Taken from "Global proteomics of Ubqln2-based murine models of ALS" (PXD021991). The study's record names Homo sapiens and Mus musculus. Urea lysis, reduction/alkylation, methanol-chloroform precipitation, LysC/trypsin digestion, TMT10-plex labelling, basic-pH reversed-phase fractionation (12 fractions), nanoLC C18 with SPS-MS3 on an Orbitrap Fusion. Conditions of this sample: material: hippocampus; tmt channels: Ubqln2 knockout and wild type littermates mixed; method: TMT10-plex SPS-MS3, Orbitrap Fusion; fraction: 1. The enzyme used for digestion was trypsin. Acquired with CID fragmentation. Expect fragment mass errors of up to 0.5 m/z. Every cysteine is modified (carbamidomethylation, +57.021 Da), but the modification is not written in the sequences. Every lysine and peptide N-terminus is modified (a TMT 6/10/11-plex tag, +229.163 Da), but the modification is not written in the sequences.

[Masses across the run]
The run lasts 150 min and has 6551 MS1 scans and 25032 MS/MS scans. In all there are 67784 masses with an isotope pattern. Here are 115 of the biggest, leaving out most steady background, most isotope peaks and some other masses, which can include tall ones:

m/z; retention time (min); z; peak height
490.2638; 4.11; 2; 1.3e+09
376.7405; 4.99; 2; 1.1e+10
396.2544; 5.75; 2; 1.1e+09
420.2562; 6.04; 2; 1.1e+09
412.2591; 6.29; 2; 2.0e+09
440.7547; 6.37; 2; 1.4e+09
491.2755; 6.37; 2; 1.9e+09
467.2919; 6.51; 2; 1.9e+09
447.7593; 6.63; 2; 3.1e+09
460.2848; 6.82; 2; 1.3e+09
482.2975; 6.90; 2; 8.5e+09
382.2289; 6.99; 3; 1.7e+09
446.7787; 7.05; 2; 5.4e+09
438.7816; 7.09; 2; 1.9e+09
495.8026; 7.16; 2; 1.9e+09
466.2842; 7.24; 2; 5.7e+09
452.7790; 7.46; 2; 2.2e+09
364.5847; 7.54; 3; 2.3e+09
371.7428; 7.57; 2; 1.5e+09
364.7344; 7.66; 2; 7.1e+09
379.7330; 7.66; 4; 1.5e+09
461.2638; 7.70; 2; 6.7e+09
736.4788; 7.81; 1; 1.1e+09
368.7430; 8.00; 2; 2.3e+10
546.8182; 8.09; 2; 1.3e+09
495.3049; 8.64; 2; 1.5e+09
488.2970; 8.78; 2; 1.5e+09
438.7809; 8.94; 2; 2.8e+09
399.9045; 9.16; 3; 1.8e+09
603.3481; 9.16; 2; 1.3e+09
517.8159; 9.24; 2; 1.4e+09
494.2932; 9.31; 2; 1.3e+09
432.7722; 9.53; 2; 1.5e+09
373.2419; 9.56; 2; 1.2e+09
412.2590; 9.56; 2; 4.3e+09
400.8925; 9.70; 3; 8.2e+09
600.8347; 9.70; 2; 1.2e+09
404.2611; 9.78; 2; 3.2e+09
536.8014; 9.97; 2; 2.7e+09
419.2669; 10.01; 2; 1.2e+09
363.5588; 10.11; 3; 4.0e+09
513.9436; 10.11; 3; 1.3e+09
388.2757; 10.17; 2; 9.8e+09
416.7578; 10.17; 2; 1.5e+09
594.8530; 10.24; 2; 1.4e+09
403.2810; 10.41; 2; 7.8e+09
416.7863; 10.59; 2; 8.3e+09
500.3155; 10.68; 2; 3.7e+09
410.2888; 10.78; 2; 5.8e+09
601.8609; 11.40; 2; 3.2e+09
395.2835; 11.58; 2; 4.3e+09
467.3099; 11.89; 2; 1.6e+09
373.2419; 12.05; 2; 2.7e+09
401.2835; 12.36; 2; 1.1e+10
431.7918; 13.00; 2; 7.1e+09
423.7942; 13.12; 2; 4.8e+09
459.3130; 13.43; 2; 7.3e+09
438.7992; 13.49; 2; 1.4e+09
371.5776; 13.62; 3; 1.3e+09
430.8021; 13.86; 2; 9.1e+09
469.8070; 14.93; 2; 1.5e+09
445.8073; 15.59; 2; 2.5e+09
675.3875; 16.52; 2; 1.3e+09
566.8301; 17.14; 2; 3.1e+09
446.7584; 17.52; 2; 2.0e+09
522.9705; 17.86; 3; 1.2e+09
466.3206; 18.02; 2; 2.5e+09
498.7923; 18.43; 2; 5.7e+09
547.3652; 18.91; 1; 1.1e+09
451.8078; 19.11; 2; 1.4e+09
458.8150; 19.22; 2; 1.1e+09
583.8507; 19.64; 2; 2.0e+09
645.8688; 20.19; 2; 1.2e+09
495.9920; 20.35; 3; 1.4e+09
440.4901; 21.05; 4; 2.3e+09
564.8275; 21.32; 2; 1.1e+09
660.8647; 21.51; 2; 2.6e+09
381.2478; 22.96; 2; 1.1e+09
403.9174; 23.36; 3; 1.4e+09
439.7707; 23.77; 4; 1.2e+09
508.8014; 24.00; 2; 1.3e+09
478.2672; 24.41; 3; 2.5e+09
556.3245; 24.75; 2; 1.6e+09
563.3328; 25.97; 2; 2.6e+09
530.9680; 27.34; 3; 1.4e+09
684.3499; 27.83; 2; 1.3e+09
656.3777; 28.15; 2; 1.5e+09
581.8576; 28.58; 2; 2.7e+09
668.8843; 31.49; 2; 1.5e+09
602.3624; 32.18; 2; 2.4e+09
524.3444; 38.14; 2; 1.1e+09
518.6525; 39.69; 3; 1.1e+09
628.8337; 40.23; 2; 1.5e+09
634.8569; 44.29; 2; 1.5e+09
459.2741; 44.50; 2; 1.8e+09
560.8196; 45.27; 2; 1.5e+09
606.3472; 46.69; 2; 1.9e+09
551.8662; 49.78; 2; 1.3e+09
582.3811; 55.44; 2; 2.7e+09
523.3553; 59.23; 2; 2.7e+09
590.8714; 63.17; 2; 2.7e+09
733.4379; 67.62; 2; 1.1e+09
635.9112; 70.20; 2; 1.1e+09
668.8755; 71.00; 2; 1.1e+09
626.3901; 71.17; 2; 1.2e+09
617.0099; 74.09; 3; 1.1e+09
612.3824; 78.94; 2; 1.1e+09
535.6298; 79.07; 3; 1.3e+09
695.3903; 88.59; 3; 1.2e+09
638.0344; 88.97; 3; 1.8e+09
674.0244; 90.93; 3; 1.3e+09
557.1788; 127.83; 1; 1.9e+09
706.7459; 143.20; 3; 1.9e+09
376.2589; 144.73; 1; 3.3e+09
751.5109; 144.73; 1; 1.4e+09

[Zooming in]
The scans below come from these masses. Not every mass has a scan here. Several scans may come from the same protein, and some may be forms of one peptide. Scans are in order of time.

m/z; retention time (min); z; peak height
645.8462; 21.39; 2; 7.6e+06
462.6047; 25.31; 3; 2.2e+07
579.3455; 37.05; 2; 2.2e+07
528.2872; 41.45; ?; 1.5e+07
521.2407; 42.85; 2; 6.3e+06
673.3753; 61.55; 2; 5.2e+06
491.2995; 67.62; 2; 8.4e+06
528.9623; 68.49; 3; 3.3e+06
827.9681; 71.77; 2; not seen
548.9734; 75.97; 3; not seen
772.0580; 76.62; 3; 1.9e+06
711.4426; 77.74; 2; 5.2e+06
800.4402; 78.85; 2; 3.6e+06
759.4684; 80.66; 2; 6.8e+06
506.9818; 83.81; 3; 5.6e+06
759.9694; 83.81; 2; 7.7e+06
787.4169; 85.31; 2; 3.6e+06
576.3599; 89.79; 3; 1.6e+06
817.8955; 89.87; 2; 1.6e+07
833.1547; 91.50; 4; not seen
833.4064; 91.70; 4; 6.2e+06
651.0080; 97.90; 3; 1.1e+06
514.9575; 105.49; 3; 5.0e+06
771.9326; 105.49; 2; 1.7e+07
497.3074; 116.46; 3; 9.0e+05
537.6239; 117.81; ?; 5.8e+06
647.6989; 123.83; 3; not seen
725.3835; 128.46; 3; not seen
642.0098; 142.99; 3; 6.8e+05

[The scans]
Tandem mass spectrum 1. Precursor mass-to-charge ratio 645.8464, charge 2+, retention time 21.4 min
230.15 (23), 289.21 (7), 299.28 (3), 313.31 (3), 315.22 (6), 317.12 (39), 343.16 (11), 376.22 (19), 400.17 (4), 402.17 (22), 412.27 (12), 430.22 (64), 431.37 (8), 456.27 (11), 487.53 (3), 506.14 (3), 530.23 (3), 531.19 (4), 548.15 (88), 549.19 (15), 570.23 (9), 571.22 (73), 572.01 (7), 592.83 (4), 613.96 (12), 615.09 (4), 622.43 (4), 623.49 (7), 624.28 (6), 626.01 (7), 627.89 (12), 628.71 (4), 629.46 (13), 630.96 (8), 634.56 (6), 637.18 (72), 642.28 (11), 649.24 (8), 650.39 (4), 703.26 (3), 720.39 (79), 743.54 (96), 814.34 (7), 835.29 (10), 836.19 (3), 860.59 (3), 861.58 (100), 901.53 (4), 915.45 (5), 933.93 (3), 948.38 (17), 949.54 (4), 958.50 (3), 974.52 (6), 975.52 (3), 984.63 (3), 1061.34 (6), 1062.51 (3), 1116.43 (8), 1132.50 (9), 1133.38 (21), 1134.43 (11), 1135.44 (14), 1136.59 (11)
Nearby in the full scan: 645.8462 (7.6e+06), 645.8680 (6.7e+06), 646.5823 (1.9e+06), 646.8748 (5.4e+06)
Matches:
  LLN[Deamidated]GDASTNR [confident, 99%]
Ions assigned: 743.54 = b5, 548.15 = y5, 720.39 = y7, 571.22 = b3, 637.18 = precursor-H2O²⁺, 948.38 = y9, 549.19 = y5 M+1, 343.16 = b1, 456.27 = b2, 835.29 = y8, 1116.43 = b9, 814.34 = b6, 289.21 = y2, 315.22 = a1, 974.52 = a8, 531.19 = y5-NH3, 949.54 = y9 M+1, 901.53 = b7, 703.26 = y7-NH3, 530.23 = y5-H2O, 836.19 = y8 M+1

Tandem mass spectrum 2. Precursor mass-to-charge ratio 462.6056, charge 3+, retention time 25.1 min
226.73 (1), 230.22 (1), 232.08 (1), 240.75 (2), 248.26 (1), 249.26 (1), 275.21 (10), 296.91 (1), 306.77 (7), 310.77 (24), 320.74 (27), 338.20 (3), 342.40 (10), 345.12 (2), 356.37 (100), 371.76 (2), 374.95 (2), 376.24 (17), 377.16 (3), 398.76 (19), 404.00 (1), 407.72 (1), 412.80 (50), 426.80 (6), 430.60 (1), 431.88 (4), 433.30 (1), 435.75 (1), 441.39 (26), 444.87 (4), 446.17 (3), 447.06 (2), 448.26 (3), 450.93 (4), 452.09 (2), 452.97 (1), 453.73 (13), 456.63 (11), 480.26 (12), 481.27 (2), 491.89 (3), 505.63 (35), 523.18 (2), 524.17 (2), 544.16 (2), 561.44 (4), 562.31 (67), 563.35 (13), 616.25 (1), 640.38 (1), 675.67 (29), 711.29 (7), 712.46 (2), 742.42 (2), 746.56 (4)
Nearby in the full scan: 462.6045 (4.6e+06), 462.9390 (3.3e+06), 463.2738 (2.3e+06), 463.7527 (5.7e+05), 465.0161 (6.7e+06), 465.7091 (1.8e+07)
Matches:
  LHCALGEK [confident, 99%]
Ions assigned: 356.37 = b4²⁺, 562.31 = y3, 412.80 = b5²⁺, 505.63 = b7²⁺, 320.74 = b3²⁺, 441.39 = b6²⁺, 376.24 = y1, 453.73 = y6²⁺, 563.35 = y3 M+1, 480.26 = b2, 456.63 = precursor-H2O³⁺, 711.29 = b4, 444.87 = y6-H2O²⁺, 746.56 = y5, 338.20 = y4²⁺, 377.16 = y1 M+1, 240.75 = b2²⁺, 712.46 = b4 M+1, 481.27 = b2 M+1

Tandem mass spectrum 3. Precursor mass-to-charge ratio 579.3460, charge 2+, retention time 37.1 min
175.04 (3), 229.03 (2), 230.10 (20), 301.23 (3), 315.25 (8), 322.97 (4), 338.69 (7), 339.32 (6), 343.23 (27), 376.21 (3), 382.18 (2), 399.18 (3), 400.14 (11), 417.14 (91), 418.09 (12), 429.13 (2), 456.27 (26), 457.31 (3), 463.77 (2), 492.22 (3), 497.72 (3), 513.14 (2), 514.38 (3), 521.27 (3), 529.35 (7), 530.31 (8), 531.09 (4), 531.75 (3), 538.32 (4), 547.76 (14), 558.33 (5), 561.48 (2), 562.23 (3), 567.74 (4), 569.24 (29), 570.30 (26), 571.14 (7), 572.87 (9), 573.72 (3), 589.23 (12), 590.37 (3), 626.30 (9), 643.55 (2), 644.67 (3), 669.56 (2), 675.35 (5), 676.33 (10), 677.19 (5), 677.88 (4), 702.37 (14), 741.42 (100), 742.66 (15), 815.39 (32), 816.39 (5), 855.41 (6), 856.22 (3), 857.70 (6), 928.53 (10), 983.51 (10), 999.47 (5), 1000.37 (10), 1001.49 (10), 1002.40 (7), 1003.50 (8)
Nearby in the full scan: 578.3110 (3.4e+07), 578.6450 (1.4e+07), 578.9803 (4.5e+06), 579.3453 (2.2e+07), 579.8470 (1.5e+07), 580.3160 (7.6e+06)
Matches:
  ILLGDNQR [confident, 99%]
Ions assigned: 741.42 = b5, 417.14 = y3, 815.39 = y7, 569.24 = b3, 343.23 = b1, 456.27 = b2, 702.37 = y6, 589.23 = y5, 418.09 = y3 M+1, 400.14 = y3-NH3, 983.51 = b7, 626.30 = b4, 315.25 = a1, 855.41 = b6, 816.39 = y7 M+1, 457.31 = b2 M+1, 856.22 = b6 M+1, 590.37 = y5 M+1, 175.04 = y1

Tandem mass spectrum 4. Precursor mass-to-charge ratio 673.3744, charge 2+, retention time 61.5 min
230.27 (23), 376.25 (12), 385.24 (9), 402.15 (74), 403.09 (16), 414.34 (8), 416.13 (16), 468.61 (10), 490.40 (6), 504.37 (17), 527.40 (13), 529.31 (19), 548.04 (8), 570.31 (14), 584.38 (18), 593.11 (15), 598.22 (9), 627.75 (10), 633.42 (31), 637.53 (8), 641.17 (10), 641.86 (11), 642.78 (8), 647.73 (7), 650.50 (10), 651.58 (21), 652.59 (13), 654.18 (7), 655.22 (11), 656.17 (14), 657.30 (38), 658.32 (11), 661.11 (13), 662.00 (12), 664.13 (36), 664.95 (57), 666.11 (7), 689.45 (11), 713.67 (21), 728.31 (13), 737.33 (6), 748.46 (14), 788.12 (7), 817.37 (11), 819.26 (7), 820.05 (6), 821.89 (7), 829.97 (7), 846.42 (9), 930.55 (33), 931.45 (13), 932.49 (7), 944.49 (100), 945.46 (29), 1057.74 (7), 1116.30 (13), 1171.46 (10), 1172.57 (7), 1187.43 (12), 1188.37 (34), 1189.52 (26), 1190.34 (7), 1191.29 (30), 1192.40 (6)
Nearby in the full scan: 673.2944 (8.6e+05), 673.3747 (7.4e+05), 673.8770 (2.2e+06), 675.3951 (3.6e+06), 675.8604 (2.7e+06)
Matches:
  WLQATDLNR [confident, 99%]
Ions assigned: 944.49 = b6, 402.15 = y3, 657.30 = b3, 664.13 = precursor-H2O²⁺, 930.55 = y8, 945.46 = b6 M+1, 529.31 = b2, 403.09 = y3 M+1, 416.13 = b1, 728.31 = b4, 931.45 = y8 M+1, 658.32 = b3 M+1, 817.37 = y7, 1171.46 = b8, 1172.57 = b8 M+1

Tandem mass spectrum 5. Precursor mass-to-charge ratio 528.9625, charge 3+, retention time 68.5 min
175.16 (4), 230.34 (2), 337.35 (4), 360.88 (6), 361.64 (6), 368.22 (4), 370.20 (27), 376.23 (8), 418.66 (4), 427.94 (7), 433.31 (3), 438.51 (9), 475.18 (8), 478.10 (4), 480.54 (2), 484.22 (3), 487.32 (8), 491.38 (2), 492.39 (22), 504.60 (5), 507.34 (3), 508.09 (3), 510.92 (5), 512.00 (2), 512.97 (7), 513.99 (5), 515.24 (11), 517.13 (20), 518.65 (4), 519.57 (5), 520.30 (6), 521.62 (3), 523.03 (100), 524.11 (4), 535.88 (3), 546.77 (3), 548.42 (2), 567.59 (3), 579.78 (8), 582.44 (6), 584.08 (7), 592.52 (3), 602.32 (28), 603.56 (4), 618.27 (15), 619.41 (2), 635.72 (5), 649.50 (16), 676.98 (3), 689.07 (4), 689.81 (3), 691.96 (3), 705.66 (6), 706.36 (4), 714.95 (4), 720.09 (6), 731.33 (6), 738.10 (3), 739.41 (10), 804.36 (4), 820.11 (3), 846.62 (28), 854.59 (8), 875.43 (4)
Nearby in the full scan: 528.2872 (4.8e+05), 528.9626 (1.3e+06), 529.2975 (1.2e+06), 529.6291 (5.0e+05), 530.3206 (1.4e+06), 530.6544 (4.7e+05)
Matches:
  VSAMLDHSNLIR [confident, 99%]
Ions assigned: 523.03 = precursor-H2O³⁺, 602.32 = y5, 846.62 = b6, 370.20 = y6²⁺, 492.39 = b7²⁺, 649.50 = b10²⁺, 618.27 = b4, 515.24 = y4, 739.41 = y6, 854.59 = y7, 475.18 = y8-H2O²⁺, 487.32 = b3, 731.33 = b5, 175.16 = y1, 619.41 = b4 M+1

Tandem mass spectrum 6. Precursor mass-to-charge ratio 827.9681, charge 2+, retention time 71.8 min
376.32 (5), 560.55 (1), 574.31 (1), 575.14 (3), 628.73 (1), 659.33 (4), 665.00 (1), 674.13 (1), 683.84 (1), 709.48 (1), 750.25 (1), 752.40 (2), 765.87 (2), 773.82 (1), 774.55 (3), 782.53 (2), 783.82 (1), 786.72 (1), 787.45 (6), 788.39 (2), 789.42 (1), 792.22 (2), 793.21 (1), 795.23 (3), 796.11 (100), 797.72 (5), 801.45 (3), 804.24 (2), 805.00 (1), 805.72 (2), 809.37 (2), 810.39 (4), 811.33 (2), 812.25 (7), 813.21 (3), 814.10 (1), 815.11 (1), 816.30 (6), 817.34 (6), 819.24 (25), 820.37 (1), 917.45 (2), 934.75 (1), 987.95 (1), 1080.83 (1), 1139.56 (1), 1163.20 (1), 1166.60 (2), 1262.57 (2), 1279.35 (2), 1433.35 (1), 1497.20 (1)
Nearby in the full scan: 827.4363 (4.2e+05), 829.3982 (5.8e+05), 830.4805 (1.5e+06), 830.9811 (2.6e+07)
Matches:
  TNEM[Oxidation]FINAIK [confident, 99%]
Ions assigned: 819.24 = precursor-H2O²⁺, 787.45 = y5, 376.32 = y1, 1262.57 = b9-NH3, 788.39 = y5 M+1

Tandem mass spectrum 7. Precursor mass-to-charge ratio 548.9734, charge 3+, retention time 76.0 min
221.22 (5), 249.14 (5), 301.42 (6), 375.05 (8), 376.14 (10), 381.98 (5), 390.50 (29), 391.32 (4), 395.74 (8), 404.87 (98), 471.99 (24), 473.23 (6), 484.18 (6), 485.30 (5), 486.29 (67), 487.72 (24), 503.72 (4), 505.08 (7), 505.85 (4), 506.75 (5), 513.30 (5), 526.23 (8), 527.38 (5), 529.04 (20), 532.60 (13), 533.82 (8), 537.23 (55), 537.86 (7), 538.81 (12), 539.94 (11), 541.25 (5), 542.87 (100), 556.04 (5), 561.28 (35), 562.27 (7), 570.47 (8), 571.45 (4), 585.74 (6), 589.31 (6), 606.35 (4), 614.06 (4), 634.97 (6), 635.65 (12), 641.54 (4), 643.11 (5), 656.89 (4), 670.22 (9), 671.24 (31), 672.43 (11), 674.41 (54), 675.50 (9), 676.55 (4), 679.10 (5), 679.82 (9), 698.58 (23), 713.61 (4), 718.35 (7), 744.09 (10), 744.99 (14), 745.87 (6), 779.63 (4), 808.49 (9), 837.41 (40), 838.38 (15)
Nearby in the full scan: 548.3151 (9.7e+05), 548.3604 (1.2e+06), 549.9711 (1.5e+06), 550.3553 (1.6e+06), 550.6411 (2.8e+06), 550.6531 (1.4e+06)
Matches:
  ALQEHYIWSLR [confident, 99%]
Ions assigned: 542.87 = b7²⁺, 404.87 = b5²⁺, 486.29 = b6²⁺, 674.41 = y5, 837.41 = y6, 561.28 = y4, 671.24 = b4, 487.72 = y7²⁺, 838.38 = y6 M+1, 635.65 = b8²⁺, 672.43 = b4 M+1, 670.22 = b9-H2O²⁺, 675.50 = y5 M+1, 679.82 = b9²⁺, 808.49 = b5, 375.05 = y3, 562.27 = y4 M+1

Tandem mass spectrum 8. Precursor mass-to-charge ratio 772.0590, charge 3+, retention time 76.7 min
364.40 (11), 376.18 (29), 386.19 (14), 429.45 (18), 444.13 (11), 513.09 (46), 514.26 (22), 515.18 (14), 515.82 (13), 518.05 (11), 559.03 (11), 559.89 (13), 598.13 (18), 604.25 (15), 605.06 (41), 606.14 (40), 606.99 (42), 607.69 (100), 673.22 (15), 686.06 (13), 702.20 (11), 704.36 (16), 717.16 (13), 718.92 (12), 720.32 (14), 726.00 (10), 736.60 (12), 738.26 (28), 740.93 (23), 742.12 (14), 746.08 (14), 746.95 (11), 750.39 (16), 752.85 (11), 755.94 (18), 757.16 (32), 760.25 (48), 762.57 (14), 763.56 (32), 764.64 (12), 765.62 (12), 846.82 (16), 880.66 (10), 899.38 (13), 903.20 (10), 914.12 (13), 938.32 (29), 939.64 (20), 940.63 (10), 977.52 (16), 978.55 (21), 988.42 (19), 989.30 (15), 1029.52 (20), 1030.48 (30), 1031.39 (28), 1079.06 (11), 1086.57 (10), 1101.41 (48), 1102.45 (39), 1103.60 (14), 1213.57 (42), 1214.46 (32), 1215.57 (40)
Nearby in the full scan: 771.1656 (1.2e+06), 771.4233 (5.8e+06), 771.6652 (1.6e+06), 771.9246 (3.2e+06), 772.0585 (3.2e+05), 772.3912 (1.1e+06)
Matches:
  MPMQTGILPGCEPCHK [confident, 99%]
Ions assigned: 607.69 = y8²⁺, 1101.41 = b8, 513.09 = y2, 1213.57 = y8, 1102.45 = b8 M+1, 1214.46 = y8 M+1, 376.18 = y1, 988.42 = b7, 977.52 = y15²⁺, 673.22 = y3, 720.32 = y10²⁺, 717.16 = b4, 899.38 = y5

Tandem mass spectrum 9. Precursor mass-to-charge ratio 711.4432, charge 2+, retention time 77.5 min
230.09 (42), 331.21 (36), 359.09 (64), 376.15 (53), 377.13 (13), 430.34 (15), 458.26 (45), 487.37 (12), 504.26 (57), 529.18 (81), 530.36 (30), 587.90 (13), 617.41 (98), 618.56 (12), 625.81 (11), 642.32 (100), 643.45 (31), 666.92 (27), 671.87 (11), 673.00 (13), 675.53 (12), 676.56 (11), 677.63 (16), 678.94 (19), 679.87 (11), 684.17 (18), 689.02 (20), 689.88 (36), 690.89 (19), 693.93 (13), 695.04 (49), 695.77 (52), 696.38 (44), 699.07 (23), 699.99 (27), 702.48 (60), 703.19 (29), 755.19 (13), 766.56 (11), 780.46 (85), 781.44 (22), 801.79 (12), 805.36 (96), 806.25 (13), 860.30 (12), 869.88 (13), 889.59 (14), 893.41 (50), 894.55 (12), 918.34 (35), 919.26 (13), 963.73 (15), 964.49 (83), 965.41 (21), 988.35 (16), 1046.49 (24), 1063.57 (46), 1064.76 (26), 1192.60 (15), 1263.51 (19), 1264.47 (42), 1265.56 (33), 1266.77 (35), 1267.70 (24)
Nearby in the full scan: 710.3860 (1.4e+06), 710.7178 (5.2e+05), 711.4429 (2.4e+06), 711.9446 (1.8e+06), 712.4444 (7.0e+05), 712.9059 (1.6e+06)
Matches:
  EVALYLQK [confident, 99%]
Ions assigned: 642.32 = b4, 617.41 = y3, 805.36 = b5, 780.46 = y4, 964.49 = y6, 529.18 = b3, 359.09 = b1, 702.48 = precursor-H2O²⁺, 504.26 = y2, 376.15 = y1, 893.41 = y5, 1063.57 = y7, 458.26 = b2, 331.21 = a1, 918.34 = b6, 643.45 = b4 M+1, 530.36 = b3 M+1, 1064.76 = y7 M+1, 1046.49 = b7, 781.44 = y4 M+1, 965.41 = y6 M+1, 919.26 = b6 M+1, 806.25 = b5 M+1, 377.13 = y1 M+1, 618.56 = y3 M+1, 894.55 = y5 M+1

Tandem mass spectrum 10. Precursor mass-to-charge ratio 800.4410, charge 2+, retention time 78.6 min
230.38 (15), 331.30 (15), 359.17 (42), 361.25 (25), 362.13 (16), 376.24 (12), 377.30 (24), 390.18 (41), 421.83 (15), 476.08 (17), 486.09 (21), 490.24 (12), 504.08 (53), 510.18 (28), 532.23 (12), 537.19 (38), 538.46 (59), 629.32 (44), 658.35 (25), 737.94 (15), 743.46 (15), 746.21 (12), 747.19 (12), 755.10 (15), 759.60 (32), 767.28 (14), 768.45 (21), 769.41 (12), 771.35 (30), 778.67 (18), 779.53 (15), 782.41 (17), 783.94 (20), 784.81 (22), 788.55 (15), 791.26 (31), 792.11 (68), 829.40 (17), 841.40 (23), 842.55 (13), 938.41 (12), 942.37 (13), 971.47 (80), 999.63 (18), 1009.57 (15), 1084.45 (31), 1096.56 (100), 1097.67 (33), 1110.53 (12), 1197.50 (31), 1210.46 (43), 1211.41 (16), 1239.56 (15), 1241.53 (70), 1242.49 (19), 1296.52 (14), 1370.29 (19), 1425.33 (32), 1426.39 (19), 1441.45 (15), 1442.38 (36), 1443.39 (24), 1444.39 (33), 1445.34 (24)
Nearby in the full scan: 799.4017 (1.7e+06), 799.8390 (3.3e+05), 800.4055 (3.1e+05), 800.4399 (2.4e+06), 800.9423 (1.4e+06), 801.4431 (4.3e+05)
Matches:
  CNPGLAEIIVER [confident, 99%]
Ions assigned: 1096.56 = y10, 971.47 = b7, 504.08 = b2, 629.32 = y5, 1210.46 = y11, 390.18 = b1, 1097.67 = y10 M+1, 1197.50 = b9, 791.26 = precursor-H2O²⁺, 1084.45 = b8, 771.35 = b5, 658.35 = b4, 486.09 = b2-H2O, 999.63 = y9, 829.40 = y7, 476.08 = a2, 1211.41 = y11 M+1, 743.46 = a5, 1296.52 = b10, 942.37 = y8

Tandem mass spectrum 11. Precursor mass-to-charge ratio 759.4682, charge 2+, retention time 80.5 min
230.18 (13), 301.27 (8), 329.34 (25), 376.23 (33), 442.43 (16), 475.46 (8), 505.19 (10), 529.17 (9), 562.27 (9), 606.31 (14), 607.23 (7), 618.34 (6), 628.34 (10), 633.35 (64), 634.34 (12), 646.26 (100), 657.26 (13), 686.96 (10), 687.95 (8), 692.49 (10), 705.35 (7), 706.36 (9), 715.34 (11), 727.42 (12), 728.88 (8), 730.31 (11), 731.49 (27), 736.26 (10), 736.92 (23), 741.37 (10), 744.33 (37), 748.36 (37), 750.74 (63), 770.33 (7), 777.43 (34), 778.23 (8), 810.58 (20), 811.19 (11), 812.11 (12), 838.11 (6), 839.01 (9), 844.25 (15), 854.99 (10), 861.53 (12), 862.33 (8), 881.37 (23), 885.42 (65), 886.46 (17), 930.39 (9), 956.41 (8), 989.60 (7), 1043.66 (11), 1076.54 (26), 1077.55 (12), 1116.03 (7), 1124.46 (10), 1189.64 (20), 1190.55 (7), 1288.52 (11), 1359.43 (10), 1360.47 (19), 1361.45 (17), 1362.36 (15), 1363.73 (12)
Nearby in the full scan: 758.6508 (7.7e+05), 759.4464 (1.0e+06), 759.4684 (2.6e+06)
Matches:
  VLSQLDASVK [confident, 99%]
Ions assigned: 885.42 = b6, 633.35 = y4, 750.74 = precursor-H2O²⁺, 748.36 = y5, 376.23 = y1, 1076.54 = y8, 1189.64 = y9, 886.46 = b6 M+1, 657.26 = b4, 861.53 = y6, 1077.55 = y8 M+1, 634.34 = y4 M+1, 1043.66 = b8, 562.27 = y3, 529.17 = b3, 956.41 = b7, 862.33 = y6 M+1, 301.27 = a1, 475.46 = y2, 770.33 = b5, 1190.55 = y9 M+1, 989.60 = y7

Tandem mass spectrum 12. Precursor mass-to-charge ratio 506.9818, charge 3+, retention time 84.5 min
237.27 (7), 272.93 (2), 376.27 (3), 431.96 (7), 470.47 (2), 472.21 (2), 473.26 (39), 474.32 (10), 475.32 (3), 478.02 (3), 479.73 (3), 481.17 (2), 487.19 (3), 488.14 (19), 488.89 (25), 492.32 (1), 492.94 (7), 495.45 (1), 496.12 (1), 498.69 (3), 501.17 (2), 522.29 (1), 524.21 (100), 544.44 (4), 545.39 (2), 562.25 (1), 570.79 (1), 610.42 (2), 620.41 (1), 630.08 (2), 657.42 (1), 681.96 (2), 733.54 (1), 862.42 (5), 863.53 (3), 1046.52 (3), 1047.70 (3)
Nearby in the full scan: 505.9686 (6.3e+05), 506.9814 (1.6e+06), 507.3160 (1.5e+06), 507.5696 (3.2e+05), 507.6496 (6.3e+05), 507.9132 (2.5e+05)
Matches:
  VYQIELAPK [confident, 99%]
Ions assigned: 524.21 = b7²⁺, 473.26 = y2, 488.14 = b6²⁺, 474.32 = y2 M+1, 237.27 = y2²⁺, 431.96 = b5²⁺, 862.42 = b5, 544.44 = y3, 1046.52 = b7, 863.53 = b5 M+1, 376.27 = y1, 545.39 = y3 M+1, 657.42 = y4

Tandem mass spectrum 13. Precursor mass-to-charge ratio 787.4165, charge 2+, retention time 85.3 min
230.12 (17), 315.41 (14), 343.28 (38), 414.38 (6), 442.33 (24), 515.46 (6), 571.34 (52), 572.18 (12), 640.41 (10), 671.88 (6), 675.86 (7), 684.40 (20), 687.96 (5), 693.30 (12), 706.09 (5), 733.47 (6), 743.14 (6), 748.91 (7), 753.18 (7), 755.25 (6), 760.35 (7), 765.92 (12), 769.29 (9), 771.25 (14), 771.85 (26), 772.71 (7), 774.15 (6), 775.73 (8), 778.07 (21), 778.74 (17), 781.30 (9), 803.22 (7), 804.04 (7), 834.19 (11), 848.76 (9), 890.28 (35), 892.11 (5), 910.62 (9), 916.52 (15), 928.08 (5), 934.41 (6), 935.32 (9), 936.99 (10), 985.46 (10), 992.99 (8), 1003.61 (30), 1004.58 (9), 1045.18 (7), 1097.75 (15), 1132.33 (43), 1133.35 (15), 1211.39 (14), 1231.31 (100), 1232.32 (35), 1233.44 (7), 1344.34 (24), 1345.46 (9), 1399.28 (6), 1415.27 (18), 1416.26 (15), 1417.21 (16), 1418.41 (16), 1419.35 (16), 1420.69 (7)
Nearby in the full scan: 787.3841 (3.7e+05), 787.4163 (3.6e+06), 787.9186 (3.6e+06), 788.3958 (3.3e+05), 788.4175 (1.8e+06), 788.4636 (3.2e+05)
Matches:
  IVEISYYNMGR [confident, 99%]
Ions assigned: 1231.31 = y10, 571.34 = b3, 1132.33 = y9, 343.28 = b1, 890.28 = y7, 1232.32 = y10 M+1, 1003.61 = y8, 442.33 = b2, 684.40 = b4, 1133.35 = y9 M+1, 1097.75 = b7, 916.52 = b6-H2O, 315.41 = a1, 771.25 = b5, 1211.39 = b8, 572.18 = b3 M+1, 640.41 = y5, 985.46 = y8-H2O, 1004.58 = y8 M+1, 803.22 = y6, 934.41 = b6, 414.38 = a2

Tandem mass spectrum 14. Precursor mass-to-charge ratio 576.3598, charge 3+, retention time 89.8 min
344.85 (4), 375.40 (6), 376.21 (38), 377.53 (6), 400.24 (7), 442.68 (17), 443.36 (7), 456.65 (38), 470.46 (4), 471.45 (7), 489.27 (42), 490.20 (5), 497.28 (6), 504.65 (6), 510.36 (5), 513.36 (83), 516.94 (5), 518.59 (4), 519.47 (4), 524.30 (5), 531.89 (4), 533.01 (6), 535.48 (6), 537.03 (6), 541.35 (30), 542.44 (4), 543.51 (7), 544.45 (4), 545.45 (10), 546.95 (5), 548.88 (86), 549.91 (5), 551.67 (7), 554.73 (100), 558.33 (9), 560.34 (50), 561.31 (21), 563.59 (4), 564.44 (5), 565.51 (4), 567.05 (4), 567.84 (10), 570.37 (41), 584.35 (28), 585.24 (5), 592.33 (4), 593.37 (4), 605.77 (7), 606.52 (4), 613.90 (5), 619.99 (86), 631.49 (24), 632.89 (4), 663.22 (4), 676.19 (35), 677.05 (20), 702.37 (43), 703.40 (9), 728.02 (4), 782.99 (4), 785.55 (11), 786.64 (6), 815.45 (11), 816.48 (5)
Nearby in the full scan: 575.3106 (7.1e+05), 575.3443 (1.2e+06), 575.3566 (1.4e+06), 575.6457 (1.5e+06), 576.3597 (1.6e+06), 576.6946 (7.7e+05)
Matches:
  SFTHPLLAAALK [confident, 99%]
Ions assigned: 619.99 = b10²⁺, 548.88 = b8²⁺, 513.36 = b7²⁺ or y8²⁺, 560.34 = y3, 702.37 = b4 or y5, 489.27 = y2, 570.37 = precursor-H2O³⁺, 376.21 = y1, 456.65 = b6²⁺, 676.19 = b11²⁺, 584.35 = b9²⁺, 631.49 = y4, 561.31 = y3 M+1, 815.45 = y6, 816.48 = y6 M+1, 490.20 = y2 M+1

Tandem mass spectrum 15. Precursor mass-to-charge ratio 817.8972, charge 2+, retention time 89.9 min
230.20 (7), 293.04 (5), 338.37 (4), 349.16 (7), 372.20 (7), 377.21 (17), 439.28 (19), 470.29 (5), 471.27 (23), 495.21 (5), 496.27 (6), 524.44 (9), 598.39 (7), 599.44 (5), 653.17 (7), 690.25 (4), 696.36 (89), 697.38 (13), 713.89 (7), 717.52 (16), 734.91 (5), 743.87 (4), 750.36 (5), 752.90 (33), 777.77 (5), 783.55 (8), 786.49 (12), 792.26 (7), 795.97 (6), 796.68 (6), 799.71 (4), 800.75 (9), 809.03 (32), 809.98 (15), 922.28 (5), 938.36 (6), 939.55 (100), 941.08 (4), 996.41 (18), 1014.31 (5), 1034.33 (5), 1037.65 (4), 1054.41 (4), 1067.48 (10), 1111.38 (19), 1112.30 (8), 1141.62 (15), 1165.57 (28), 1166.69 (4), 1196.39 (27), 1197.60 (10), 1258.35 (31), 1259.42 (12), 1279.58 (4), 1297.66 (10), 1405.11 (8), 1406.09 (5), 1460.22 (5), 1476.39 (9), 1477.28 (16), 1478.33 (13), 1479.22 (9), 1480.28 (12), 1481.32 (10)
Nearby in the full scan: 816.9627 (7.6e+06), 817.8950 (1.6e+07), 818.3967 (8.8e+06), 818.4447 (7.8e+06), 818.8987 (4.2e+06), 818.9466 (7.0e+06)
Matches:
  FFGN[Deamidated]NWAETYR [confident, 99%]
Ions assigned: 939.55 = y7, 696.36 = b4, 809.03 = precursor-H2O²⁺, 1258.35 = y10, 1196.39 = b8, 439.28 = y3, 1111.38 = y9, 996.41 = b6, 377.21 = b1, 697.38 = b4 M+1, 1259.42 = y10 M+1, 1297.66 = b9, 1067.48 = b7, 524.44 = b2, 1112.30 = y9 M+1, 349.16 = a1, 792.26 = b5-H2O, 496.27 = a2, 922.28 = y7-NH3, 470.29 = y7²⁺, 338.37 = y2, 1054.41 = y8, 1279.58 = b9-H2O

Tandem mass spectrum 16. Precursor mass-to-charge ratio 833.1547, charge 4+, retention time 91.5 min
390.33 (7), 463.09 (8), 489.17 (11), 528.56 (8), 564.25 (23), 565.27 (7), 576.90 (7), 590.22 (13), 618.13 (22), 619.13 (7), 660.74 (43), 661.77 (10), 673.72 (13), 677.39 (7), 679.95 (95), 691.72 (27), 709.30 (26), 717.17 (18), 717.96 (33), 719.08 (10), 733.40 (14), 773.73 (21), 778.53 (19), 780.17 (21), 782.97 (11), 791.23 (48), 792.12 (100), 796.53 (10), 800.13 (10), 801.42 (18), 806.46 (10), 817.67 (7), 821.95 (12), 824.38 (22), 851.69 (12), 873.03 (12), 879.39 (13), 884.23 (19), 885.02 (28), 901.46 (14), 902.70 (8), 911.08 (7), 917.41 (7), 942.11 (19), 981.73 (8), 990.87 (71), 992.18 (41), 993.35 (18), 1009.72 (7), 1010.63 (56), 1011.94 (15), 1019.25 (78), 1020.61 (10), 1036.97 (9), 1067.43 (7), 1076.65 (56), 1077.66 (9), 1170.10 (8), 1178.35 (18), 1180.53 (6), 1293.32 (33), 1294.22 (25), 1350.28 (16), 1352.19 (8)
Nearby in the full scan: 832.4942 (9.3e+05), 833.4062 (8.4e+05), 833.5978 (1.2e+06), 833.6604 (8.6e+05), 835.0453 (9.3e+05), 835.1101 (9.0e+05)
Matches:
  CVEVDCWDGPDGEPIVHHGYTLTSK [confident, 99%]
Ions assigned: 679.95 = y17³⁺, 1019.25 = y17²⁺, 990.87 = y16²⁺, 1076.65 = y18²⁺, 791.23 = y12²⁺, 660.74 = y16³⁺, 992.18 = b6, 1293.32 = b8, 717.96 = y18³⁺, 1294.22 = b8 M+1, 564.25 = y3, 618.13 = b3, 780.17 = y19³⁺, 884.23 = y14²⁺, 778.53 = y5, 942.11 = y15²⁺, 1178.35 = b7, 801.42 = b12-H2O²⁺, 717.17 = b4, 993.35 = b6 M+1, 1350.28 = b9, 590.22 = a3 or y14³⁺, 489.17 = b2, 463.09 = y2, 619.13 = b3 M+1, 1067.43 = y18-H2O²⁺, 565.27 = y3 M+1, 677.39 = y4

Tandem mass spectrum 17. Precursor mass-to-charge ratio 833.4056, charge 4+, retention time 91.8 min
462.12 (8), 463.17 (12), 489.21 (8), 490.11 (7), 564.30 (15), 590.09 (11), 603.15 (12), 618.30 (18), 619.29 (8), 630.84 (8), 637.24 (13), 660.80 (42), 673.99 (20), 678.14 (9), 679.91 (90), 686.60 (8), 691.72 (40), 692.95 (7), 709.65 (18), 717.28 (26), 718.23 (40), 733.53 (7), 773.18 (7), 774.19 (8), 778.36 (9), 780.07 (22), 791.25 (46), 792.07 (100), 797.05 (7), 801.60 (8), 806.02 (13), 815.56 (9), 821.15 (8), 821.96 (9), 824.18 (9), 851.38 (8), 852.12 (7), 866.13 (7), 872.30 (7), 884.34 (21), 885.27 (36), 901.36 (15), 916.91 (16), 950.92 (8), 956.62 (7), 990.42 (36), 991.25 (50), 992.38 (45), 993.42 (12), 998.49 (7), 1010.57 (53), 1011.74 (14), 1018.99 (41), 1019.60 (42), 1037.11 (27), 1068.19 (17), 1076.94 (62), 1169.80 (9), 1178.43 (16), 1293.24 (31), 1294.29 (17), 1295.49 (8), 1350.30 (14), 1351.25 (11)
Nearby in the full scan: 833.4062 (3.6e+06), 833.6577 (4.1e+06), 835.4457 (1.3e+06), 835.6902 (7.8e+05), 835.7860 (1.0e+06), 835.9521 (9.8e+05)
Matches:
  CVEVDCWDGPDGEPIVHHGYTLTSK isolated at M+1 [confident, 99%]
Ions assigned: 679.91 = y17³⁺, 1076.94 = y18²⁺, 791.25 = y12²⁺, 660.80 = y16³⁺, 1018.99 = y17²⁺, 718.23 = y18³⁺, 990.42 = y16²⁺, 885.27 = b21³⁺, 717.28 = b4, 780.07 = y19³⁺, 884.34 = y14²⁺, 618.30 = b3, 1178.43 = b7, 564.30 = y3, 463.17 = y2, 778.36 = y5, 1169.80 = y19²⁺, 851.38 = b20³⁺, 489.21 = b2, 619.29 = b3 M+1, 998.49 = y7

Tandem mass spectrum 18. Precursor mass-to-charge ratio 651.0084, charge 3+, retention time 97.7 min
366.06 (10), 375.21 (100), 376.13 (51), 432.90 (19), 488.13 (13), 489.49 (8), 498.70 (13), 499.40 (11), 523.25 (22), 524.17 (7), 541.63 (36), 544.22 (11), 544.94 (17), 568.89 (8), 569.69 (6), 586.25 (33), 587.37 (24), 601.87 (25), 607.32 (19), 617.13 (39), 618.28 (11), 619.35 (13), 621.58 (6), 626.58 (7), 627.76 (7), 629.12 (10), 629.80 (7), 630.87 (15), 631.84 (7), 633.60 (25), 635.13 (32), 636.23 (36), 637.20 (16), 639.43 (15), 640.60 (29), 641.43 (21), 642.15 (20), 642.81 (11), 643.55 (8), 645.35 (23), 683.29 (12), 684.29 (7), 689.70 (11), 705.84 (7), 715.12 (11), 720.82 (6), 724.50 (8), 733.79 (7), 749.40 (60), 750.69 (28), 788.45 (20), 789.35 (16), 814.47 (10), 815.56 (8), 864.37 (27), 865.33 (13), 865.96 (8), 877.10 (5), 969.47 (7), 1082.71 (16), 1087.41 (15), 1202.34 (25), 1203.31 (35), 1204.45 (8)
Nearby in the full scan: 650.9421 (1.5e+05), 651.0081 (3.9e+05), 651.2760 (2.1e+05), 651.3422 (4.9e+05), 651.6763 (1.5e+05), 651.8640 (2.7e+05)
Matches:
  QEVPMCIDPEFK [confident, 99%]
Ions assigned: 375.21 = y4²⁺, 749.40 = y4, 586.25 = b3, 635.13 = y8²⁺, 864.37 = y5, 601.87 = b8²⁺, 523.25 = y2, 788.45 = b11²⁺ or y11-H2O²⁺, 432.90 = y5²⁺, 1087.41 = b7, 865.33 = y5 M+1, 488.13 = b6²⁺, 683.29 = b4 or y9²⁺, 544.22 = b7²⁺, 814.47 = b5, 489.49 = y6²⁺, 524.17 = y2 M+1, 705.84 = b10-H2O²⁺

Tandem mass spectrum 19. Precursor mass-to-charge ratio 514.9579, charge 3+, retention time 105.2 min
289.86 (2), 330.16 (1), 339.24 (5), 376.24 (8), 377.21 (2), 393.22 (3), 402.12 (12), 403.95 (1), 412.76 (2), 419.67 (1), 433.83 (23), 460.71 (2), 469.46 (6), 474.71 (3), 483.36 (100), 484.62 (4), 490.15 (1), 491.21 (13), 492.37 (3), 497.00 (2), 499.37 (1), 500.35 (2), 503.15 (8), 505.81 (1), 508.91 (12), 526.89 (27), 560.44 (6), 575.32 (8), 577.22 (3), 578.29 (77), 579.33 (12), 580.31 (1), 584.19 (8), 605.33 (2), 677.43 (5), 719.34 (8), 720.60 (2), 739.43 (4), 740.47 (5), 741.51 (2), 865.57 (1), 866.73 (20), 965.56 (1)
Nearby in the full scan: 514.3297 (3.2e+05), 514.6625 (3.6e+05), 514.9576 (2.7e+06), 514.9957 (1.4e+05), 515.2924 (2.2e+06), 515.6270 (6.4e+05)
Matches:
  DFINFVSDK [confident, 99%]
Ions assigned: 483.36 = b6²⁺, 578.29 = y3, 433.83 = b5²⁺, 491.21 = y2, 508.91 = precursor-H2O³⁺, 579.33 = y3 M+1, 376.24 = y1, 575.32 = b8-H2O²⁺, 584.19 = b8²⁺, 719.34 = b4, 560.44 = y3-H2O, 677.43 = y4, 339.24 = y4²⁺, 577.22 = a3, 460.71 = y6-H2O²⁺, 377.21 = y1 M+1

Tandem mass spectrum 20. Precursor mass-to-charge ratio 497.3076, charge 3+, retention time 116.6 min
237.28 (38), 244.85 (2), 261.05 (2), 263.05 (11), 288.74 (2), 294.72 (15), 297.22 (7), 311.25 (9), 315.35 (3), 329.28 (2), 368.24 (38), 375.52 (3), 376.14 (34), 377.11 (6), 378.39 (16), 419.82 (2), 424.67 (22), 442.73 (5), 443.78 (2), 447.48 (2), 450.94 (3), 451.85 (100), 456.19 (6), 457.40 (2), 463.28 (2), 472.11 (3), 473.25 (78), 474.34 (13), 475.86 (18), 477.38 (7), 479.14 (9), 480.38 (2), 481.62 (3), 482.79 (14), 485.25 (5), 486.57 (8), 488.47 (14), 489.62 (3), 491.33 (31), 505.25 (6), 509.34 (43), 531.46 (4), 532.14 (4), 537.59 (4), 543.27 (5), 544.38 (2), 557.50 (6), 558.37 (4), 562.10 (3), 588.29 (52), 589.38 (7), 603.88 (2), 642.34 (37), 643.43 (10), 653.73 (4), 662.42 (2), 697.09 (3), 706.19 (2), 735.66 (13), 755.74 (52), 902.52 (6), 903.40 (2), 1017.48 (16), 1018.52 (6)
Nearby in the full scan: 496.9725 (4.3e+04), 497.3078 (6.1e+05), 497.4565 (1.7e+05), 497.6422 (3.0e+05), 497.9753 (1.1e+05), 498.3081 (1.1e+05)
Matches:
  LLSVLM[Oxidation]DPK [confident, 99%]
Ions assigned: 451.85 = b6²⁺, 473.25 = y2, 588.29 = y3, 509.34 = b7²⁺, 368.24 = y4²⁺, 237.28 = y2²⁺, 642.34 = b4, 376.14 = y1, 491.33 = precursor-H2O³⁺, 424.67 = y5²⁺, 378.39 = b5²⁺, 1017.48 = b7, 294.72 = y3²⁺, 643.43 = b4 M+1, 589.38 = y3 M+1, 902.52 = b6, 1018.52 = b7 M+1, 377.11 = y1 M+1, 543.27 = b3, 442.73 = b6-H2O²⁺, 903.40 = b6 M+1, 544.38 = b3 M+1

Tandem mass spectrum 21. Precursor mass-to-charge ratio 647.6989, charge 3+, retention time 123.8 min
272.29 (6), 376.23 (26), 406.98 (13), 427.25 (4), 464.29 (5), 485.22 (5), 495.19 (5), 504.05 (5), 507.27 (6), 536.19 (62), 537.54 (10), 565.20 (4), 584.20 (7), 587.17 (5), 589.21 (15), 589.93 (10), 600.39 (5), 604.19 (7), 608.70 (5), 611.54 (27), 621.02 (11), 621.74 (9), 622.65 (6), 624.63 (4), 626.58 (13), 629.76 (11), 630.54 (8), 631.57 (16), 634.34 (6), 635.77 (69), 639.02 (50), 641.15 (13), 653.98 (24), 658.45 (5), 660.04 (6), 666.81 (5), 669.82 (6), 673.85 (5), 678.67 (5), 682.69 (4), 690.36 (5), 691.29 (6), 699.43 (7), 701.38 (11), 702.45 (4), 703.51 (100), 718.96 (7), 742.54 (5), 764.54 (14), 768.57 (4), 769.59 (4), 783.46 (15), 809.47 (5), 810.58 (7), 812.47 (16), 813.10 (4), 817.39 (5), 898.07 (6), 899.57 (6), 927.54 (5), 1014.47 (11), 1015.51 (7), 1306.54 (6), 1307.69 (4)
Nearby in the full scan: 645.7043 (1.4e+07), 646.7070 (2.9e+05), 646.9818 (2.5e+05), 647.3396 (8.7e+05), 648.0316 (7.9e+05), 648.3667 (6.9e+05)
Matches:
  GVVTLLSDYEVCK [confident, 99%]
Ions assigned: 703.51 = b11²⁺, 635.77 = y3, 536.19 = y2, 376.23 = y1, 653.98 = b10²⁺, 812.47 = b6, 783.46 = b12²⁺, 589.21 = b9²⁺, 764.54 = y4, 406.98 = b6²⁺, 1014.47 = b8, 621.74 = y8²⁺, 1015.51 = b8 M+1, 699.43 = b5, 1306.54 = b10, 899.57 = b7, 485.22 = b3, 927.54 = y5, 464.29 = y5²⁺, 1307.69 = b10 M+1, 565.20 = y7²⁺

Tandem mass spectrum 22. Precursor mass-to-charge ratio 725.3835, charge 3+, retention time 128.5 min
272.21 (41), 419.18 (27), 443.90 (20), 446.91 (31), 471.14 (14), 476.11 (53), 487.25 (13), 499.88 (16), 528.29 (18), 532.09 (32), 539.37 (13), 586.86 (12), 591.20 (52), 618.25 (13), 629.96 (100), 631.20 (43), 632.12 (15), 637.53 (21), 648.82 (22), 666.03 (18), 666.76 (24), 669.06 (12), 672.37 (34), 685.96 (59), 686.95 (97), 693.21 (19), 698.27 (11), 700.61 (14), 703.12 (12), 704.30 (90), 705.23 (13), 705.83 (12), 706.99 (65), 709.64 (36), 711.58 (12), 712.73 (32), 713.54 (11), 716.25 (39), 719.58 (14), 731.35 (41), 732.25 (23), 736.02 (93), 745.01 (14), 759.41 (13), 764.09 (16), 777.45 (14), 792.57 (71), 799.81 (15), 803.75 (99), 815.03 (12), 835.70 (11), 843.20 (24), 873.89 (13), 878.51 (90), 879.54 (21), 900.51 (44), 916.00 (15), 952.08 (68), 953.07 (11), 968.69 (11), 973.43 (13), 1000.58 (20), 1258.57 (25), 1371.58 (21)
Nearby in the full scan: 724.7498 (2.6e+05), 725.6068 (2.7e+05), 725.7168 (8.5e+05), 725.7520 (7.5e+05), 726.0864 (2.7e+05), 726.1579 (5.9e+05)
Matches:
  LM[Oxidation]QIPDEEGIVIDGFPR [confident, 99%]
Ions assigned: 629.96 = b9²⁺, 736.02 = b11²⁺, 704.30 = y6, 878.51 = b14²⁺, 792.57 = b12²⁺, 952.08 = b15²⁺, 476.11 = y4, 591.20 = y5, 272.21 = y2, 731.35 = b4, 419.18 = y3, 1258.57 = b9, 843.20 = y15²⁺, 732.25 = b4 M+1, 1371.58 = b10, 1000.58 = b16²⁺, 719.58 = precursor-H2O³⁺, 618.25 = b3, 973.43 = y9, 487.25 = y9²⁺, 705.23 = y6 M+1

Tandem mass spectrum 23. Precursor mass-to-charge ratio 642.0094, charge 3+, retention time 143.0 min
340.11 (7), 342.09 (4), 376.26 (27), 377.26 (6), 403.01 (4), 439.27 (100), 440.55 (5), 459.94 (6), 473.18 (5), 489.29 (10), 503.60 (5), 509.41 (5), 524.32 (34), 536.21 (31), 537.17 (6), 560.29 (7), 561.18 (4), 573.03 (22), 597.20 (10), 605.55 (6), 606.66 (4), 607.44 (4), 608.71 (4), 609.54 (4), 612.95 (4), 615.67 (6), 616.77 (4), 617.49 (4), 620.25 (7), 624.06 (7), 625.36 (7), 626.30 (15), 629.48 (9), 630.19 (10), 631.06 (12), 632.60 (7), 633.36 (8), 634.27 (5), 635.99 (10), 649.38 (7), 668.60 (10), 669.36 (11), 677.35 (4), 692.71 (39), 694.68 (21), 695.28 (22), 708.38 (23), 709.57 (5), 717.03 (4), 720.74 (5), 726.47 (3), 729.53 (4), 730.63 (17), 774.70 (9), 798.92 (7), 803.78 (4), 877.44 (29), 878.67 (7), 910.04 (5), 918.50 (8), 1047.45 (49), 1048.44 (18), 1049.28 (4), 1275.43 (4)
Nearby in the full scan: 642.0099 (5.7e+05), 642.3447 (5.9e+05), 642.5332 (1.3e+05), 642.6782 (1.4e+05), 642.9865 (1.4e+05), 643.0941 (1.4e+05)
Matches:
  MAEFPLEPMLCK [confident, 99%]
Ions assigned: 439.27 = y5²⁺, 1047.45 = b7, 524.32 = b7²⁺, 536.21 = y2, 877.44 = y5, 376.26 = y1, 708.38 = b4, 573.03 = b8²⁺, 695.28 = b10²⁺, 1048.44 = b7 M+1, 635.99 = precursor-H2O³⁺, 774.70 = b11²⁺, 629.48 = b9-H2O²⁺, 918.50 = b6, 649.38 = y3, 560.29 = y7²⁺, 377.26 = y1 M+1, 537.17 = y2 M+1, 709.57 = b4 M+1, 608.71 = y8²⁺

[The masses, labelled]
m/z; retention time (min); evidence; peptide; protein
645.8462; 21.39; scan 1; LLN[Deamidated]GDASTNR; Plch2
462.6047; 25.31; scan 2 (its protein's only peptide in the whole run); LHCALGEK; Sphkap (rests on one peptide)
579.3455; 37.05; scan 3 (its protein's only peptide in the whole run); ILLGDNQR; Spata2l (rests on one peptide)
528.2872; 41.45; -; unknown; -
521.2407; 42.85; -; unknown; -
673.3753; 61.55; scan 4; WLQATDLNR; Ubr2
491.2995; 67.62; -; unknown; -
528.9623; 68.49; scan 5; VSAMLDHSNLIR; Ccdc85a
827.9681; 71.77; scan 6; TNEM[Oxidation]FINAIK; Arfgef1
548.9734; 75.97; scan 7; ALQEHYIWSLR; Mprip
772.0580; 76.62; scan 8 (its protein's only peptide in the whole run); MPMQTGILPGCEPCHK; Slit2 (rests on one peptide)
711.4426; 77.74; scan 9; EVALYLQK; Ccdc85a
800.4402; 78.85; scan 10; CNPGLAEIIVER; Pygb
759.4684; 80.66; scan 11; VLSQLDASVK; Mprip
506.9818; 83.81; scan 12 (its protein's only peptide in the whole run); VYQIELAPK; Cdc42bpb (rests on one peptide)
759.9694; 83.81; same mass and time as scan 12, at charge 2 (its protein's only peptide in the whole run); VYQIELAPK; Cdc42bpb (rests on one peptide)
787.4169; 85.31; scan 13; IVEISYYNMGR; Arfgef1
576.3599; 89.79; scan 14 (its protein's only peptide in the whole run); SFTHPLLAAALK; Tbl2 (rests on one peptide)
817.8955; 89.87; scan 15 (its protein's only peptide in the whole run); FFGN[Deamidated]NWAETYR; Akr7a2 (rests on one peptide)
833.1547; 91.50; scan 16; CVEVDCWDGPDGEPIVHHGYTLTSK; Plch2
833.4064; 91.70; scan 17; CVEVDCWDGPDGEPIVHHGYTLTSK isolated at M+1; Plch2
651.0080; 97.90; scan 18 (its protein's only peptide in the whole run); QEVPMCIDPEFK; Fam120b (rests on one peptide)
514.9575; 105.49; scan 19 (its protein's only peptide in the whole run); DFINFVSDK; Tmx1 (rests on one peptide)
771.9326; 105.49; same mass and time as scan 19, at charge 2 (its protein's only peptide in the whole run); DFINFVSDK; Tmx1 (rests on one peptide)
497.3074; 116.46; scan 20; LLSVLM[Oxidation]DPK; Arhgap26
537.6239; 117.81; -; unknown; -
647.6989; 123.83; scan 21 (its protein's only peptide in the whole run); GVVTLLSDYEVCK; Mrto4 (rests on one peptide)
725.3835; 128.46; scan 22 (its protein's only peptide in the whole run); LM[Oxidation]QIPDEEGIVIDGFPR; Ak5 (rests on one peptide)
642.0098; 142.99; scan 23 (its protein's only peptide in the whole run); MAEFPLEPMLCK; Dhx8 (rests on one peptide)

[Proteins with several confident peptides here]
- Scans 1, 16 and 17: 2 peptides of 1-phosphatidylinositol 4,5-bisphosphate phosphodiesterase eta-2 (Plch2, A2AP18). These scans cover residues 443-467 and 575-584 of its 1501 residues.
- Scans 5 and 9: 2 peptides of Coiled-coil domain-containing protein 85A (Ccdc85a, Q5SP85). These scans cover residues 59-70 and 135-142 of its 500 residues.
- Scans 6 and 13: 2 peptides of Brefeldin A-inhibited guanine nucleotide-exchange protein 1 (Arfgef1, G3X9K3). These scans cover residues 470-479 and 1166-1176 of its 1846 residues.
- Scans 7 and 11: 2 peptides of Myosin phosphatase Rho-interacting protein (Mprip, Q5SWZ5). These scans cover residues 1816-1825 and 1862-1872 of its 2269 residues.